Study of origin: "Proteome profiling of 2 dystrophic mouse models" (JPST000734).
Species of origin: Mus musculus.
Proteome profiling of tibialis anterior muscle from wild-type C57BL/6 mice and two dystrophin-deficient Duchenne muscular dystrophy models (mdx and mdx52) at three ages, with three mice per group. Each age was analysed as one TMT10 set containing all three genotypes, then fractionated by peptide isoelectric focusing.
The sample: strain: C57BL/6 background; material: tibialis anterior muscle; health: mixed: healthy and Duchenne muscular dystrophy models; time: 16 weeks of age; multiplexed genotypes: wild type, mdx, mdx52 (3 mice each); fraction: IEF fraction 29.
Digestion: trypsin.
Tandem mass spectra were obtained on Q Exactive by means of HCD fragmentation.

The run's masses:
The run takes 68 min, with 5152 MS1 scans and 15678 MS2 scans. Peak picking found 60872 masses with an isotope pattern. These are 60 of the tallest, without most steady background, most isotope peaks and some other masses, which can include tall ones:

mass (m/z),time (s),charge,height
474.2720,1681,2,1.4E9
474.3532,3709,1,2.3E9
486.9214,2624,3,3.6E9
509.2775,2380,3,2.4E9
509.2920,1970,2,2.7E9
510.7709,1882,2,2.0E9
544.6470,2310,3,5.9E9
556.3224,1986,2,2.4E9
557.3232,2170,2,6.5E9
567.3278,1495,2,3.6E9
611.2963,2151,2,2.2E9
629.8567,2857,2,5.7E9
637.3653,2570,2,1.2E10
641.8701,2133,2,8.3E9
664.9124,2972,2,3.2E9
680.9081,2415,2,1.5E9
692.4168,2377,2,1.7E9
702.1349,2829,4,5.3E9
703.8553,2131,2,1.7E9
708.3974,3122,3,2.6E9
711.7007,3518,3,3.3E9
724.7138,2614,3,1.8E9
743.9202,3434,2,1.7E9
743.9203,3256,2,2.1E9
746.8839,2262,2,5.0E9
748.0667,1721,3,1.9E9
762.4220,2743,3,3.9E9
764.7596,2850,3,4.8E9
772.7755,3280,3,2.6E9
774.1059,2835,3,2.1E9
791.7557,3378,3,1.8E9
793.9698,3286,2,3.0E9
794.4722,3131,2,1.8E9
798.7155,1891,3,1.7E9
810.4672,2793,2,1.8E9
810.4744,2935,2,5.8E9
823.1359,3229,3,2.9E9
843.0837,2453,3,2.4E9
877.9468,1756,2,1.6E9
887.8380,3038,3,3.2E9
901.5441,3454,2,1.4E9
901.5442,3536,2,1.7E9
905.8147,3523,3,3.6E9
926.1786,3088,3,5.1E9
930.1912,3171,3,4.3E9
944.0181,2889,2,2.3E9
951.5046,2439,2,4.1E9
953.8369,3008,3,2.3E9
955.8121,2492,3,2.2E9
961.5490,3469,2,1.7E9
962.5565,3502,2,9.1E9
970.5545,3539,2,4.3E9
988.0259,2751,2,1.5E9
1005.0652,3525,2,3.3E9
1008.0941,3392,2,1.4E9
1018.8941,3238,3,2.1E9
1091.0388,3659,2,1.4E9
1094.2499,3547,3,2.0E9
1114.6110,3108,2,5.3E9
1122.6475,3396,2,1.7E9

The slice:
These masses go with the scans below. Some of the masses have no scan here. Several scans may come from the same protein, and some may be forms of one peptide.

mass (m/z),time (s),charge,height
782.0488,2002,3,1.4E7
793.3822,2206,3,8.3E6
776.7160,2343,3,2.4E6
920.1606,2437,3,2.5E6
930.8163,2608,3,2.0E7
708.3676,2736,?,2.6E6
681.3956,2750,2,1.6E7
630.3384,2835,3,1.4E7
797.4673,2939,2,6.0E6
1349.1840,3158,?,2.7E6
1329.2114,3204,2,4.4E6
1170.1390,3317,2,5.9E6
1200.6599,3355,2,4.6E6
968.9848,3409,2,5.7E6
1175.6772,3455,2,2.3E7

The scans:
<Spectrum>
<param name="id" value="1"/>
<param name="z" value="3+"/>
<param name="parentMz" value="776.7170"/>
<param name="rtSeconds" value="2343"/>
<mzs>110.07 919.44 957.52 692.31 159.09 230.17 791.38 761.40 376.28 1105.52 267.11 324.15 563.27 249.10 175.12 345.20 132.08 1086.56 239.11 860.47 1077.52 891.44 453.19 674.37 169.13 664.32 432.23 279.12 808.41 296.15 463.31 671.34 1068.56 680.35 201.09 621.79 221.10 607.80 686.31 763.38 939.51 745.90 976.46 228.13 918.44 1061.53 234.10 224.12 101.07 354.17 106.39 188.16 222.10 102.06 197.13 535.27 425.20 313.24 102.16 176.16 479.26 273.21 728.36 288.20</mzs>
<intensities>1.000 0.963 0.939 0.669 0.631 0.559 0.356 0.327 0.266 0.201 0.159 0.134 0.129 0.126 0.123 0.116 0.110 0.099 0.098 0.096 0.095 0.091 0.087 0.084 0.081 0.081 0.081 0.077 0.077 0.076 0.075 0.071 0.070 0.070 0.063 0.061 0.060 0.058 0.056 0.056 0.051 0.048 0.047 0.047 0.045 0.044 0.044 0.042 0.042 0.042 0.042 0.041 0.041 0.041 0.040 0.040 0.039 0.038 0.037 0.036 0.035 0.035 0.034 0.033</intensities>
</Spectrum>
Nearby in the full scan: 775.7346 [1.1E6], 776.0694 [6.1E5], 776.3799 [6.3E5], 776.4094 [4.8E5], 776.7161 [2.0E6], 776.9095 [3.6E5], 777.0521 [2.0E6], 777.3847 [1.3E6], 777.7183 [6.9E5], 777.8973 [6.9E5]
Top hit: [TMT6plex]-DSMEVQWHEPVSD[Dehydrated]GGSK[TMT6plex]
Confidence in the match: fairly high, 85%
Runners-up: other (very low, 15%)
Protein: Titin (Ttn, A2ASS6)
Matched peaks: [(101.07, "imm. Q"), (102.06, "imm. E"), (110.07, "imm. H"), (159.09, "imm. W"), (169.13, "internal PV-CO"), (197.13, "internal PV"), (228.13, "internal VQ"), (230.17, "intact tag"), (239.11, "internal HE-CO"), (249.10, "internal HE-H2O"), (267.11, "internal HE"), (296.15, "internal WH-CO"), (324.15, "internal WH"), (345.20, "b1"), (376.28, "y1"), (432.23, "b2"), (453.19, "internal WHE"), (463.31, "y2"), (479.26, "y8 2+"), (535.27, "a3"), (563.27, "b3"), (621.79, "b8 2+"), (664.32, "a4"), (674.37, "y5"), (686.31, "b9 2+"), (692.31, "b4"), (761.40, "y6"), (763.38, "a5"), (791.38, "b5"), (860.47, "y7"), (891.44, "a6"), (919.44, "b6"), (939.51, "y8-H2O"), (957.52, "y8"), (1068.56, "y9-H2O"), (1077.52, "a7"), (1086.56, "y9"), (1105.52, "b7")]

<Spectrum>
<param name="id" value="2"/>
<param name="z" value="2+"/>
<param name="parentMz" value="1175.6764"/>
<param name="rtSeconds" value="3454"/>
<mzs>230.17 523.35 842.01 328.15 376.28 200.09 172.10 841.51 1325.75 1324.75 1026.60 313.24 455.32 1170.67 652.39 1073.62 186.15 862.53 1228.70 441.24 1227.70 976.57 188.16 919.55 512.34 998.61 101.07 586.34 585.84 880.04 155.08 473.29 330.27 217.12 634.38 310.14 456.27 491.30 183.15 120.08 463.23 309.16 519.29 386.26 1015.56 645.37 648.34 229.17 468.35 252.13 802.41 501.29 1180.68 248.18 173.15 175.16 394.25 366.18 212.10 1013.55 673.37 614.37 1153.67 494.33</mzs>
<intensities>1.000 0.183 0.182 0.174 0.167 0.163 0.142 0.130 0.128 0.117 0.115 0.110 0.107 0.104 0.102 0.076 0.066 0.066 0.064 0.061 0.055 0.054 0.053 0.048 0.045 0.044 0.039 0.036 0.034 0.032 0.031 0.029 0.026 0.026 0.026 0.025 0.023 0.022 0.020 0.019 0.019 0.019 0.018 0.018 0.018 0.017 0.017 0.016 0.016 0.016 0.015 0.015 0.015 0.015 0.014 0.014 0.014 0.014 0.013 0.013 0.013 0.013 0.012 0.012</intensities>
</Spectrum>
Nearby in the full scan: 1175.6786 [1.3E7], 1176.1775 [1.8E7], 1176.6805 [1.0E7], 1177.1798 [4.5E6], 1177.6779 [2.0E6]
Top hit: [TMT6plex]-VQILDK[Succinyl]PGPPGGPIEFK[TMT6plex]
Confidence in the match: fairly high, 85%
Runners-up: other (very low, 15%)
Protein: Titin (Ttn, A2ASS6)
Matched peaks: [(101.07, "imm. Q"), (120.08, "imm. F"), (212.10, "internal PGG"), (230.17, "intact tag"), (252.13, "internal PGP"), (309.16, "internal GPPG"), (376.28, "y1"), (463.23, "internal PGPPGG"), (519.29, "internal PPGGPI"), (523.35, "y2"), (585.84, "y9 2+"), (586.34, "y9 2+ M+1"), (634.38, "y3-H2O"), (652.39, "y3"), (862.53, "y5"), (919.55, "y6"), (976.57, "y7"), (998.61, "a6"), (1026.60, "b6"), (1073.62, "y8"), (1170.67, "y9"), (1180.68, "b8"), (1227.70, "y10"), (1228.70, "y10 M+1"), (1324.75, "y11"), (1325.75, "y11 M+1")]

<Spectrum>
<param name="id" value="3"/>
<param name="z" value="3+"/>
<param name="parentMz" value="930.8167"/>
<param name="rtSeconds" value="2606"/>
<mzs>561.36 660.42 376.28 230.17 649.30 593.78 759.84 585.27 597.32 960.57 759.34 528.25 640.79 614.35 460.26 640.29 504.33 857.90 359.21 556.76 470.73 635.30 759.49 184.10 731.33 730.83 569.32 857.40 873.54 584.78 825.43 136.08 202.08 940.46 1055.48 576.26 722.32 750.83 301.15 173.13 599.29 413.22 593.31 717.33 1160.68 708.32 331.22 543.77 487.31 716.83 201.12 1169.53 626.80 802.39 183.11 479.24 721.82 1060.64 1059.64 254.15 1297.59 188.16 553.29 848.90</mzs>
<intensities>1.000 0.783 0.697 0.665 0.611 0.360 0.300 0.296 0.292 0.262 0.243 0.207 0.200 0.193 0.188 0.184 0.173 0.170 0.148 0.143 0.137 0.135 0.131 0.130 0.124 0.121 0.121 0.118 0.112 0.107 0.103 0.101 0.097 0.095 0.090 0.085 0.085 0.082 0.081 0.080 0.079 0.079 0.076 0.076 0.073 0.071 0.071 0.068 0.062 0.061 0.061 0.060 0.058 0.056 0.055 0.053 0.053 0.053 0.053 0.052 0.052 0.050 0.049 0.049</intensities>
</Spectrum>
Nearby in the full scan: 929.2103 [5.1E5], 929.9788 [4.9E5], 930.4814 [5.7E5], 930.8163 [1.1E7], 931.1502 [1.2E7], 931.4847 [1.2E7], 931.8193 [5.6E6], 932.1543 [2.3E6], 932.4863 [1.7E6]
Top hit: [TMT6plex]-ETHK[Succinyl]DDGGQYGITVSNVVGQK[TMT6plex]
Confidence in the match: fairly high, 90%
Runners-up: n/a
Protein: Titin (Ttn, A2ASS6)
Matched peaks: [(136.08, "imm. Y"), (173.13, "internal TV-CO"), (183.11, "internal TV-H2O"), (201.12, "internal TV"), (202.08, "internal SN"), (230.17, "intact tag"), (301.15, "internal VSN"), (331.22, "a1"), (359.21, "b1"), (376.28, "y1"), (413.22, "b4 2+"), (460.26, "b2"), (470.73, "b5 2+"), (487.31, "y2-NH3"), (504.33, "y2"), (528.25, "b6 2+"), (556.76, "b7 2+"), (561.36, "y3"), (569.32, "a3"), (576.26, "b8-H2O 2+"), (585.27, "b8 2+"), (597.32, "b3"), (640.29, "b9-H2O 2+"), (640.79, "b9-H2O 2+ M+1"), (649.30, "b9 2+"), (660.42, "y4"), (721.82, "b10-H2O 2+"), (722.32, "b10-NH3 2+"), (730.83, "b10 2+"), (731.33, "b10 2+ M+1"), (750.83, "b11-NH3 2+"), (759.34, "b11 2+"), (759.49, "y5"), (759.84, "b11 2+ M+1"), (825.43, "b4"), (857.40, "b13-H2O 2+"), (857.90, "b13-H2O 2+ M+1"), (873.54, "y6"), (940.46, "b5"), (960.57, "y7"), (1055.48, "b6"), (1059.64, "y8"), (1060.64, "y8 M+1"), (1160.68, "y9"), (1169.53, "b8"), (1297.59, "b9")]

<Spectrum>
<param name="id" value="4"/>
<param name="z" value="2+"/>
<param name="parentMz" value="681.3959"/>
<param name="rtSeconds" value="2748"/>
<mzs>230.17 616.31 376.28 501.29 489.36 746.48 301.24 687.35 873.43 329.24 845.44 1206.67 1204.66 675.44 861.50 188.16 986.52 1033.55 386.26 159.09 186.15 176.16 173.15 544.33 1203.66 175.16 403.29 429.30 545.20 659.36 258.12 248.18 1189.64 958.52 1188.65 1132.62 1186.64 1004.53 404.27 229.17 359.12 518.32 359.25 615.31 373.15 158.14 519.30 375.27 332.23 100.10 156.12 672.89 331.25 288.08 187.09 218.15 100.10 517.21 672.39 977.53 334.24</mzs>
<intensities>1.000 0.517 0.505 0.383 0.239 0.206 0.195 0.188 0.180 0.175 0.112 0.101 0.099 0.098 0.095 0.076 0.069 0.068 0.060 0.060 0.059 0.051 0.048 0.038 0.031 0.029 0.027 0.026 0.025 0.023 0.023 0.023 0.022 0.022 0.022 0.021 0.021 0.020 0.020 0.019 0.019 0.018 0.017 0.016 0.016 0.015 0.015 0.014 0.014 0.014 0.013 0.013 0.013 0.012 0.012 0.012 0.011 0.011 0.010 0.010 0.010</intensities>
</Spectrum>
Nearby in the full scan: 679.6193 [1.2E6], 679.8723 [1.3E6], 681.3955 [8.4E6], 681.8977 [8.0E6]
Top hit: [TMT6plex]-VGDDAWIK[TMT6plex]
Confidence in the match: high, 99%
Runners-up: n/a
Protein: Titin (Ttn, A2ASS6)
Matched peaks: [(159.09, "imm. W"), (230.17, "intact tag"), (258.12, "internal AW"), (288.08, "internal GDD"), (301.24, "a1"), (329.24, "b1"), (359.12, "internal GDDA"), (359.25, "y1-NH3"), (373.15, "internal DAW"), (376.28, "y1"), (386.26, "b2"), (489.36, "y2"), (501.29, "b3"), (616.31, "b4"), (659.36, "a5"), (672.39, "prec-H2O 2+"), (672.89, "prec-H2O 2+ M+1"), (675.44, "y3"), (687.35, "b5"), (746.48, "y4"), (845.44, "a6"), (861.50, "y5"), (873.43, "b6"), (958.52, "y6-H2O"), (986.52, "b7"), (1033.55, "y7")]

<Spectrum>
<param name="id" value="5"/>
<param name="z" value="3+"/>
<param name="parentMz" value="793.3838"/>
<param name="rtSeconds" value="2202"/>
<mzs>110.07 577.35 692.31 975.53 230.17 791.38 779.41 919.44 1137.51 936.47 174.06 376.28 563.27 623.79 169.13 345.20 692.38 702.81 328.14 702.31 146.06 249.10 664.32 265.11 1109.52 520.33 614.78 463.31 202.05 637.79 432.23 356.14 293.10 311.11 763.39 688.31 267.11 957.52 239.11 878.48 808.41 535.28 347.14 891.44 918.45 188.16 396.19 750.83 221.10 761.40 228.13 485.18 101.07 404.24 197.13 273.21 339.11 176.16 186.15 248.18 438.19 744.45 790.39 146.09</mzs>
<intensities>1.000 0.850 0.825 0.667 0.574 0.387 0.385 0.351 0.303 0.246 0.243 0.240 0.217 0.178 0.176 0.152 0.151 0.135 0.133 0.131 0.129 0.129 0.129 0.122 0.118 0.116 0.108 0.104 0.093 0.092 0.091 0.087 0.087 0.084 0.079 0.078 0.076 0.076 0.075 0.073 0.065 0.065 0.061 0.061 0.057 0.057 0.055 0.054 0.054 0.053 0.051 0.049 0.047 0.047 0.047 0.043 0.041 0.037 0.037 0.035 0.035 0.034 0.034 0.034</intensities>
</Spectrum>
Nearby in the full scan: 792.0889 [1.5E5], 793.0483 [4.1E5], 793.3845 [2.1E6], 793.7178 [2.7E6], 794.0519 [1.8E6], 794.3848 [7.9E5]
Against scan 1, this peptide measures about 50.00 Da heavier. Recurring here: that scan's b1, b2, b3, b4, b5, b6, y1 and y2.
Top hit: [TMT6plex]-DSMEVQW[Dioxidation]HEPVSDGGSK[TMT6plex]
Confidence in the match: fairly high, 90%
Runners-up: n/a
Protein: Titin (Ttn, A2ASS6)
Matched peaks: [(101.07, "imm. Q"), (110.07, "imm. H"), (169.13, "internal PV-CO"), (197.13, "internal PV"), (228.13, "internal VQ"), (230.17, "intact tag"), (239.11, "internal HE-CO"), (249.10, "internal HE-H2O"), (267.11, "internal HE"), (328.14, "internal W[Dioxidation]H-CO"), (345.20, "b1"), (347.14, "internal QW[Dioxidation]"), (356.14, "internal W[Dioxidation]H"), (376.28, "y1"), (404.24, "a2"), (432.23, "b2"), (463.31, "y2"), (485.18, "internal W[Dioxidation]HE"), (520.33, "y3"), (535.28, "a3"), (563.27, "b3"), (577.35, "y4"), (637.79, "b8 2+"), (664.32, "a4"), (692.31, "b4"), (692.38, "y5"), (702.31, "b9 2+"), (702.81, "b9 2+ M+1"), (750.83, "b10 2+"), (761.40, "y6-H2O"), (763.39, "a5"), (779.41, "y6"), (791.38, "b5"), (878.48, "y7"), (891.44, "a6"), (919.44, "b6"), (957.52, "y8-H2O"), (975.53, "y8"), (1109.52, "a7"), (1137.51, "b7")]

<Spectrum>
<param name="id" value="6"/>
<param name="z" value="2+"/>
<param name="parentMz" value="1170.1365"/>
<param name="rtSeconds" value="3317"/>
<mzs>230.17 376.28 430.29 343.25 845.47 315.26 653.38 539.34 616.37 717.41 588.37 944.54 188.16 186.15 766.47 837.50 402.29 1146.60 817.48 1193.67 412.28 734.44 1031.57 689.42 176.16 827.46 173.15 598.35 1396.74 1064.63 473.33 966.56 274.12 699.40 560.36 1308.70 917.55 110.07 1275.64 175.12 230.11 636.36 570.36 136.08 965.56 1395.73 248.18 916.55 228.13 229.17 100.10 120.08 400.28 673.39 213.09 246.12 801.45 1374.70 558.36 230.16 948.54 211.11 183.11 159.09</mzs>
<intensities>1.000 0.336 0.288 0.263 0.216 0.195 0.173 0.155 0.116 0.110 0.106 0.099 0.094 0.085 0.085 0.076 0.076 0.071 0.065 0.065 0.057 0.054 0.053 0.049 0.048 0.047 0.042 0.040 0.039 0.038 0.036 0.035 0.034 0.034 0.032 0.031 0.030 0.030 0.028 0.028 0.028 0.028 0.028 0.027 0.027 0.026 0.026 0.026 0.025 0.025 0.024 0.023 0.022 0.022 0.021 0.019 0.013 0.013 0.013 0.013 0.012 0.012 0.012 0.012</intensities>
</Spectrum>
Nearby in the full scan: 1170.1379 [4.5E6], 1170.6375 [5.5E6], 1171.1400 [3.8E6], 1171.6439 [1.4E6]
Top hit: [TMT6plex]-LSWTQVSN[Deamidated]EVQALNYK[TMT6plex]
Confidence in the match: high, 99%
Runners-up: n/a
Protein: Titin (Ttn, A2ASS6)
Matched peaks: [(136.08, "imm. Y"), (159.09, "imm. W"), (228.13, "internal QV"), (230.11, "internal TQ"), (230.17, "intact tag"), (246.12, "internal SW-CO"), (274.12, "internal SW"), (315.26, "a1"), (343.25, "b1"), (376.28, "y1"), (402.29, "a2"), (412.28, "b2-H2O"), (430.29, "b2"), (539.34, "y2"), (588.37, "a3"), (598.35, "b3-H2O"), (616.37, "b3"), (636.36, "y3-NH3"), (653.38, "y3"), (689.42, "a4"), (699.40, "b4-H2O"), (717.41, "b4"), (766.47, "y4"), (817.48, "a5"), (827.46, "b5-H2O"), (837.50, "y5"), (845.47, "b5"), (916.55, "a6"), (944.54, "b6"), (948.54, "y6-NH3"), (965.56, "y6"), (1031.57, "b7"), (1064.63, "y7"), (1146.60, "b8"), (1193.67, "y8"), (1275.64, "b9"), (1308.70, "y9"), (1374.70, "b10"), (1395.73, "y10")]

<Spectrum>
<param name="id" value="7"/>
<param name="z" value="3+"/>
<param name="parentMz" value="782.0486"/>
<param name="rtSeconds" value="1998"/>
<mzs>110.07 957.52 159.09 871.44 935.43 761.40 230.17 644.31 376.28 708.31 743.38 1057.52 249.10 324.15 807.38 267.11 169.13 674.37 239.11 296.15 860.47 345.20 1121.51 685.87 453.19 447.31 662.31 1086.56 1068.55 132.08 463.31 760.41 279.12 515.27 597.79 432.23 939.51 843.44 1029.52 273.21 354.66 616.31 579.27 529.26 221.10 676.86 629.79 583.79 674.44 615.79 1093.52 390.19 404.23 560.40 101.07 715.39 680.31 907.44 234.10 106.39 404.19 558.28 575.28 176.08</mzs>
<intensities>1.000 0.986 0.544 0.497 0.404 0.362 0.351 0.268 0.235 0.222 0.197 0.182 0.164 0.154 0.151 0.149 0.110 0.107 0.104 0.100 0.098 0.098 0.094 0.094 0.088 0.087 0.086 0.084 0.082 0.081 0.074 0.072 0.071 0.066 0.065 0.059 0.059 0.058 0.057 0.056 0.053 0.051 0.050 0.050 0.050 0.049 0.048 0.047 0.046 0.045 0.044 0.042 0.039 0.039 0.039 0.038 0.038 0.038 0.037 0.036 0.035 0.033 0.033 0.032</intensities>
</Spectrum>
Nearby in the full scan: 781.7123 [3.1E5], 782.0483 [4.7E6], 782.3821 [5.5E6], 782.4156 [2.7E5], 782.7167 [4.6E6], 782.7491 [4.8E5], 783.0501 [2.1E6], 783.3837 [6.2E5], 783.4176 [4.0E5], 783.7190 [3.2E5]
Against scan 1, this peptide measures about 15.99 Da heavier. Shared peaks include that scan's b2, y1, y2, y5, y6, y7, y8 and y9. Shifted by that mass: scan 1's b3 to 579.27, b4 to 708.31, b5 to 807.38, b6 to 935.43, b7 to 1121.51.
Top hit: [TMT6plex]-DSM[Oxidation]EVQWHEPVSD[Dehydrated]GGSK[TMT6plex]
Confidence in the match: fairly high, 85%
Runners-up: other (very low, 15%)
Protein: Titin (Ttn, A2ASS6)
Matched peaks: [(101.07, "imm. Q"), (110.07, "imm. H"), (159.09, "imm. W"), (230.17, "intact tag"), (239.11, "internal HE-CO"), (249.10, "internal HE-H2O"), (267.11, "internal HE"), (296.15, "internal WH-CO"), (324.15, "internal WH"), (345.20, "b1"), (376.28, "y1"), (404.23, "a2"), (432.23, "b2"), (453.19, "internal WHE"), (463.31, "y2"), (515.27, "b3-CH4SO"), (579.27, "b3"), (629.79, "b8 2+"), (644.31, "b4-CH4SO"), (674.37, "y5"), (680.31, "a4"), (708.31, "b4"), (743.38, "b5-CH4SO"), (761.40, "y6"), (807.38, "b5"), (843.44, "y7-NH3"), (860.47, "y7"), (871.44, "b6-CH4SO"), (907.44, "a6"), (935.43, "b6"), (939.51, "y8-H2O"), (957.52, "y8"), (1057.52, "b7-CH4SO"), (1068.55, "y9-H2O"), (1086.56, "y9"), (1093.52, "a7"), (1121.51, "b7")]

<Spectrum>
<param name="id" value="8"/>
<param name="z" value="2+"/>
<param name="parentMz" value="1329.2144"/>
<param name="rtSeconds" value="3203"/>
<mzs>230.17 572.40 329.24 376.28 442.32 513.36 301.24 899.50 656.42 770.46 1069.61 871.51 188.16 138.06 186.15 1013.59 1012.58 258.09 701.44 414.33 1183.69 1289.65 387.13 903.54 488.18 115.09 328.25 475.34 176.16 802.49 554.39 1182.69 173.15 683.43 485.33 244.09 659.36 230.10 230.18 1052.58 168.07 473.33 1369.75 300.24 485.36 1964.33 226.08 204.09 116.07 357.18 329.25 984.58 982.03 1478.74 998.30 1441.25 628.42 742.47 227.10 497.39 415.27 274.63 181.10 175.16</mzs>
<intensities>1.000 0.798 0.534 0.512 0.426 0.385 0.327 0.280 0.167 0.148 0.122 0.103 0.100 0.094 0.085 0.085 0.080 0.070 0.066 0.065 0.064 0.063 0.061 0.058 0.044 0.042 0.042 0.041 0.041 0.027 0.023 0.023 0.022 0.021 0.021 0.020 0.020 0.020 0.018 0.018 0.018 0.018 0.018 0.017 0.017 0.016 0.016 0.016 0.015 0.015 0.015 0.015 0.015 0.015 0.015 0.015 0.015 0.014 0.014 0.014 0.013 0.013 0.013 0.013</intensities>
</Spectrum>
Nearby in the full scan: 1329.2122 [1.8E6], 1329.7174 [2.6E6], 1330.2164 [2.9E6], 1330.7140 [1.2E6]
Top hit: [TMT6plex]-VLAE[Methyl]NEIGIGEPC[Carbamidomethyl]ETTEPVK[TMT6plex]
Confidence in the match: fairly high, 90%
Runners-up: n/a
Protein: Titin (Ttn, A2ASS6)
Matched peaks: [(226.08, "internal NE-H2O"), (227.10, "internal EP"), (230.10, "internal PC[Carbamidomethyl]-CO"), (230.17, "intact tag"), (244.09, "internal NE"), (258.09, "internal PC[Carbamidomethyl]"), (301.24, "a1"), (329.24, "b1"), (357.18, "internal NEI"), (376.28, "y1"), (387.13, "internal EPC[Carbamidomethyl]"), (414.33, "a2"), (442.32, "b2"), (475.34, "y2"), (485.36, "a3"), (488.18, "internal PC[Carbamidomethyl]ET"), (513.36, "b3"), (554.39, "y3-H2O"), (572.40, "y3"), (628.42, "a4"), (656.42, "b4"), (683.43, "y4-H2O"), (701.44, "y4"), (742.47, "a5"), (770.46, "b5"), (802.49, "y5"), (871.51, "a6"), (899.50, "b6"), (903.54, "y6"), (1012.58, "b7"), (1013.59, "b7 M+1"), (1052.58, "b8-NH3"), (1069.61, "b8"), (1182.69, "b9"), (1289.65, "y9")]

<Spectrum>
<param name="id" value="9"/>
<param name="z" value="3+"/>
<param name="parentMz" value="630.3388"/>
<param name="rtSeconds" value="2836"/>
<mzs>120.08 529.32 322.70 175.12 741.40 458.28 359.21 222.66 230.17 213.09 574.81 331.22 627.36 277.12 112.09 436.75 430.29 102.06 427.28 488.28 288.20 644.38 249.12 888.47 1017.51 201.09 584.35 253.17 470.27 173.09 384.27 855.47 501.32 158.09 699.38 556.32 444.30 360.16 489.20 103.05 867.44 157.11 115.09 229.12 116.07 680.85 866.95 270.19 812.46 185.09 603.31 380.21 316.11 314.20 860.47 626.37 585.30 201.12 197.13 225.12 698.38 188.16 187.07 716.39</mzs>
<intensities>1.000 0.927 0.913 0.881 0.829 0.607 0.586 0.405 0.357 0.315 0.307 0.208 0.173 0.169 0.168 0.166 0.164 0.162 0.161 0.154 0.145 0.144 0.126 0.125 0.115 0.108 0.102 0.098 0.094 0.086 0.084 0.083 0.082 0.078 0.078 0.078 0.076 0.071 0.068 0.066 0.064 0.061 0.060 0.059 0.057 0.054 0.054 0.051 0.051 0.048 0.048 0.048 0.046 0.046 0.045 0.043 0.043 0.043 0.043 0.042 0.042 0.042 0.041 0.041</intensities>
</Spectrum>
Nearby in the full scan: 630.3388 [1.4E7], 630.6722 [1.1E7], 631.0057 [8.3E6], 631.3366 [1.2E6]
Top hit: [TMT6plex]-EVAPDFELDAELRR
Confidence in the match: high, 99%
Runners-up: n/a
Protein: Titin (Ttn, A2ASS6)
Matched peaks: [(102.06, "imm. E"), (112.09, "imm. R-NH3"), (120.08, "imm. F"), (157.11, "y1-H2O"), (158.09, "y1-NH3"), (173.09, "internal AE-CO"), (175.12, "y1"), (185.09, "internal PD-CO"), (187.07, "internal DA"), (201.09, "internal AE"), (201.12, "internal LD-CO"), (213.09, "internal PD"), (222.66, "y3 2+"), (229.12, "internal LD"), (230.17, "intact tag"), (249.12, "internal FE-CO"), (270.19, "internal LR"), (277.12, "internal FE"), (314.20, "y2-NH3"), (316.11, "internal DAE"), (322.70, "y5 2+"), (331.22, "y2"), (359.21, "b1"), (360.16, "internal PDF"), (380.21, "y6 2+"), (427.28, "y3-NH3"), (430.29, "a2"), (436.75, "y7 2+"), (444.30, "y3"), (458.28, "b2"), (470.27, "internal AELR"), (489.20, "internal PDFE"), (501.32, "a3"), (529.32, "b3"), (556.32, "y4-NH3"), (574.81, "y9 2+"), (626.37, "b4"), (627.36, "y5-NH3"), (644.38, "y5"), (680.85, "y11 2+"), (741.40, "b5"), (855.47, "y7-NH3"), (860.47, "a6"), (888.47, "b6"), (1017.51, "b7")]

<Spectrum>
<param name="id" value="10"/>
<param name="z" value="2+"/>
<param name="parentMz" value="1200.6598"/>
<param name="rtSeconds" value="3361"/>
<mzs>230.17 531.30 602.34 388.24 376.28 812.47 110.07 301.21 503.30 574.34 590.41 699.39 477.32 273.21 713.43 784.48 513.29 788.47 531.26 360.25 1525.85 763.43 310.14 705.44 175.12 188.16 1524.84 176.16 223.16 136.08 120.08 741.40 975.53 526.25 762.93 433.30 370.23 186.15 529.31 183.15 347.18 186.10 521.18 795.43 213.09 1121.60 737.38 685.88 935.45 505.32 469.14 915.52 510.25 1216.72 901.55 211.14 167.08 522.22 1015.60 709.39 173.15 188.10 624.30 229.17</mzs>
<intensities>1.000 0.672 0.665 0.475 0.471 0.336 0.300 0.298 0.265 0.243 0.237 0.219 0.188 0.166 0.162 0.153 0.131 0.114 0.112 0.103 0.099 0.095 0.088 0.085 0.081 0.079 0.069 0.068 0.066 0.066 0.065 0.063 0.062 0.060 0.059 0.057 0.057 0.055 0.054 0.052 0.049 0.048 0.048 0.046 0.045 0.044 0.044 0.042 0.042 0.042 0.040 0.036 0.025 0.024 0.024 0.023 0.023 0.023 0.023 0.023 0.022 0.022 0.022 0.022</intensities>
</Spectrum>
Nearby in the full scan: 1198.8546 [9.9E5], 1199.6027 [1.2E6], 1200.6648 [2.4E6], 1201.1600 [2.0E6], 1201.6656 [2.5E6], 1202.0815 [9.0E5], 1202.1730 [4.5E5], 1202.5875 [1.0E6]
Top hit: [TMT6plex]-ASE[Methyl]APLPPDSLNIM[Oxidation]DITK[TMT6plex]
Confidence in the match: fairly high, 90%
Runners-up: n/a
Protein: Titin (Ttn, A2ASS6)
Matched peaks: [(183.15, "internal PL-CO"), (211.14, "internal PL"), (213.09, "internal PD"), (230.17, "intact tag"), (273.21, "a1"), (301.21, "b1"), (310.14, "internal PPD"), (360.25, "a2"), (370.23, "b2-H2O"), (376.28, "y1"), (388.24, "b2"), (477.32, "y2"), (503.30, "a3"), (510.25, "internal PPDSL"), (513.29, "b3-H2O"), (531.30, "b3"), (574.34, "a4"), (590.41, "y3"), (602.34, "b4"), (624.30, "internal PPDSLN"), (699.39, "b5"), (705.44, "y4"), (784.48, "a6"), (788.47, "y5-CH4SO"), (812.47, "b6"), (901.55, "y6-CH4SO"), (1015.60, "y7-CH4SO"), (1121.60, "b9"), (1524.84, "y12-CH4SO"), (1525.85, "y12-CH4SO M+1")]

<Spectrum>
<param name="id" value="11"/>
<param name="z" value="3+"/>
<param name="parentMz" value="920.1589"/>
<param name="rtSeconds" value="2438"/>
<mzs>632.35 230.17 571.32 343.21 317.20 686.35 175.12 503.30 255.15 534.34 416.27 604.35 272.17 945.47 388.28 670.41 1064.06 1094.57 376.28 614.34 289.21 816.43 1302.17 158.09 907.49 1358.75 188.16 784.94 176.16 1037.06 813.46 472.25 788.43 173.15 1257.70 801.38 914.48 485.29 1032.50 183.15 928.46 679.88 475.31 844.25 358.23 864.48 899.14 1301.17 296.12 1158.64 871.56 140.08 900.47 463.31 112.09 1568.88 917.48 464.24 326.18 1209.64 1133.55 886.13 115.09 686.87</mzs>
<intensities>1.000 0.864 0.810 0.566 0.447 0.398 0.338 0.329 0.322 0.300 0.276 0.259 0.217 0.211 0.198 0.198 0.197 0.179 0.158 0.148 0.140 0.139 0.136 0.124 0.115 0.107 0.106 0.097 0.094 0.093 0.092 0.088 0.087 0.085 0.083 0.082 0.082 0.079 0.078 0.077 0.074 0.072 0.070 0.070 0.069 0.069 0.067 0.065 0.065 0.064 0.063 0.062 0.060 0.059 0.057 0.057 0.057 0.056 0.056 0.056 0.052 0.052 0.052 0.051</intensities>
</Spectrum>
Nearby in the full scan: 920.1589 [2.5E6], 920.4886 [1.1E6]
Top hit: [TMT6plex]-SVSEPSESTGPITVK[TMT6plex]DDVEAPR
Confidence in the match: high, 99%
Runners-up: n/a
Protein: Titin (Ttn, A2ASS6)
Matched peaks: [(112.09, "imm. R-NH3"), (158.09, "y1-NH3"), (175.12, "y1"), (230.17, "intact tag"), (255.15, "y2-NH3"), (272.17, "y2"), (289.21, "a1"), (317.20, "b1"), (326.18, "y3-NH3"), (343.21, "y3"), (388.28, "a2"), (416.27, "b2"), (472.25, "y4"), (475.31, "a3"), (485.29, "b3-H2O"), (503.30, "b3"), (571.32, "y5"), (604.35, "a4"), (614.34, "b4-H2O"), (632.35, "b4"), (679.88, "y10 2+"), (686.35, "y6"), (784.94, "y12 2+"), (788.43, "a6"), (801.38, "y7"), (813.46, "y13 2+"), (816.43, "b6"), (907.49, "y15 2+"), (914.48, "prec-NH3 3+"), (917.48, "a7"), (945.47, "b7"), (1032.50, "b8"), (1037.06, "b16 2+"), (1064.06, "y18 2+"), (1094.57, "b17 2+"), (1133.55, "b9"), (1158.64, "y8"), (1257.70, "y9"), (1358.75, "y10"), (1568.88, "y12")]

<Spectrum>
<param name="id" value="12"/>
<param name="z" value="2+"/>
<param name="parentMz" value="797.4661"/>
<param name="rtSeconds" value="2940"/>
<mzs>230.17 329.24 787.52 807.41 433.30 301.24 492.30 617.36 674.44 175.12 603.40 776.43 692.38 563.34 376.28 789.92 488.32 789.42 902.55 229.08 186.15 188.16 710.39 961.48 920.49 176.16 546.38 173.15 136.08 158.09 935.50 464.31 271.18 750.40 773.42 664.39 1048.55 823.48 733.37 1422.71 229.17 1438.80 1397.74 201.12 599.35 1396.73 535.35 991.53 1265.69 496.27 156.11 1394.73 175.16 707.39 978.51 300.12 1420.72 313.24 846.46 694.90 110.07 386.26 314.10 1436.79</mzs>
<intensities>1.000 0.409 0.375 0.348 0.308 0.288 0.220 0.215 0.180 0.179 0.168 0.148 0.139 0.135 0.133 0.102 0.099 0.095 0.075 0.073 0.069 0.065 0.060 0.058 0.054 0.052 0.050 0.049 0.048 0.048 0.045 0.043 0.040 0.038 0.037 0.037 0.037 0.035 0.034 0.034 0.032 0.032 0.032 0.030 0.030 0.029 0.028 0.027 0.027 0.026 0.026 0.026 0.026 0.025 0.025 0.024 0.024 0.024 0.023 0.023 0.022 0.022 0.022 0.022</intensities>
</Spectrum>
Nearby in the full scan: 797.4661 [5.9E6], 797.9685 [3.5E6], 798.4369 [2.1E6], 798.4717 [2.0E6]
Top hit: [TMT6plex]-VYAEN[Deamidated]IAGIGK[TMT6plex]
Confidence in the match: high, 99%
Runners-up: n/a
Protein: Titin (Ttn, A2ASS6)
Matched peaks: [(136.08, "imm. Y"), (230.17, "intact tag"), (301.24, "a1"), (329.24, "b1"), (376.28, "y1"), (433.30, "y2"), (464.31, "a2"), (492.30, "b2"), (535.35, "a3"), (546.38, "y3"), (563.34, "b3"), (603.40, "y4"), (664.39, "a4"), (674.44, "y5"), (692.38, "b4"), (787.52, "y6"), (807.41, "b5"), (902.55, "y7"), (920.49, "b6"), (991.53, "b7"), (1048.55, "b8"), (1265.69, "y10")]

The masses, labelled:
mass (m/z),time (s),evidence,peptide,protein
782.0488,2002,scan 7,[TMT6plex]-DSM[Oxidation]EVQWHEPVSD[Dehydrated]GGSK[TMT6plex],Ttn
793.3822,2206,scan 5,[TMT6plex]-DSMEVQW[Dioxidation]HEPVSDGGSK[TMT6plex],Ttn
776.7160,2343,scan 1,[TMT6plex]-DSMEVQWHEPVSD[Dehydrated]GGSK[TMT6plex],Ttn
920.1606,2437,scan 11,[TMT6plex]-SVSEPSESTGPITVK[TMT6plex]DDVEAPR,Ttn
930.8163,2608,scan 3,[TMT6plex]-ETHK[Succinyl]DDGGQYGITVSNVVGQK[TMT6plex],Ttn
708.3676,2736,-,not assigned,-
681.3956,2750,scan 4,[TMT6plex]-VGDDAWIK[TMT6plex],Ttn
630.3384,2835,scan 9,[TMT6plex]-EVAPDFELDAELRR,Ttn
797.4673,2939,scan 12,[TMT6plex]-VYAEN[Deamidated]IAGIGK[TMT6plex],Ttn
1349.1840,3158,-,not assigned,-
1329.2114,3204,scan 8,[TMT6plex]-VLAE[Methyl]NEIGIGEPC[Carbamidomethyl]ETTEPVK[TMT6plex],Ttn
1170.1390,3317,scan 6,[TMT6plex]-LSWTQVSN[Deamidated]EVQALNYK[TMT6plex],Ttn
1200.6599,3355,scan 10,[TMT6plex]-ASE[Methyl]APLPPDSLNIM[Oxidation]DITK[TMT6plex],Ttn
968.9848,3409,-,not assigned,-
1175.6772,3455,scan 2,[TMT6plex]-VQILDK[Succinyl]PGPPGGPIEFK[TMT6plex],Ttn

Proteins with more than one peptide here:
- Scans 1, 2, 3, 4, 5, 6, 7, 8, 9, 10, 11 and 12: 10 peptides of Titin (Ttn, A2ASS6). These scans cover residues 22503-22510, 22560-22573, 22750-22767, 24144-24160, 25080-25100, 26636-26651, 27450-27460, 27556-27577, 28749-28765 and 29228-29247 of its 35213 residues.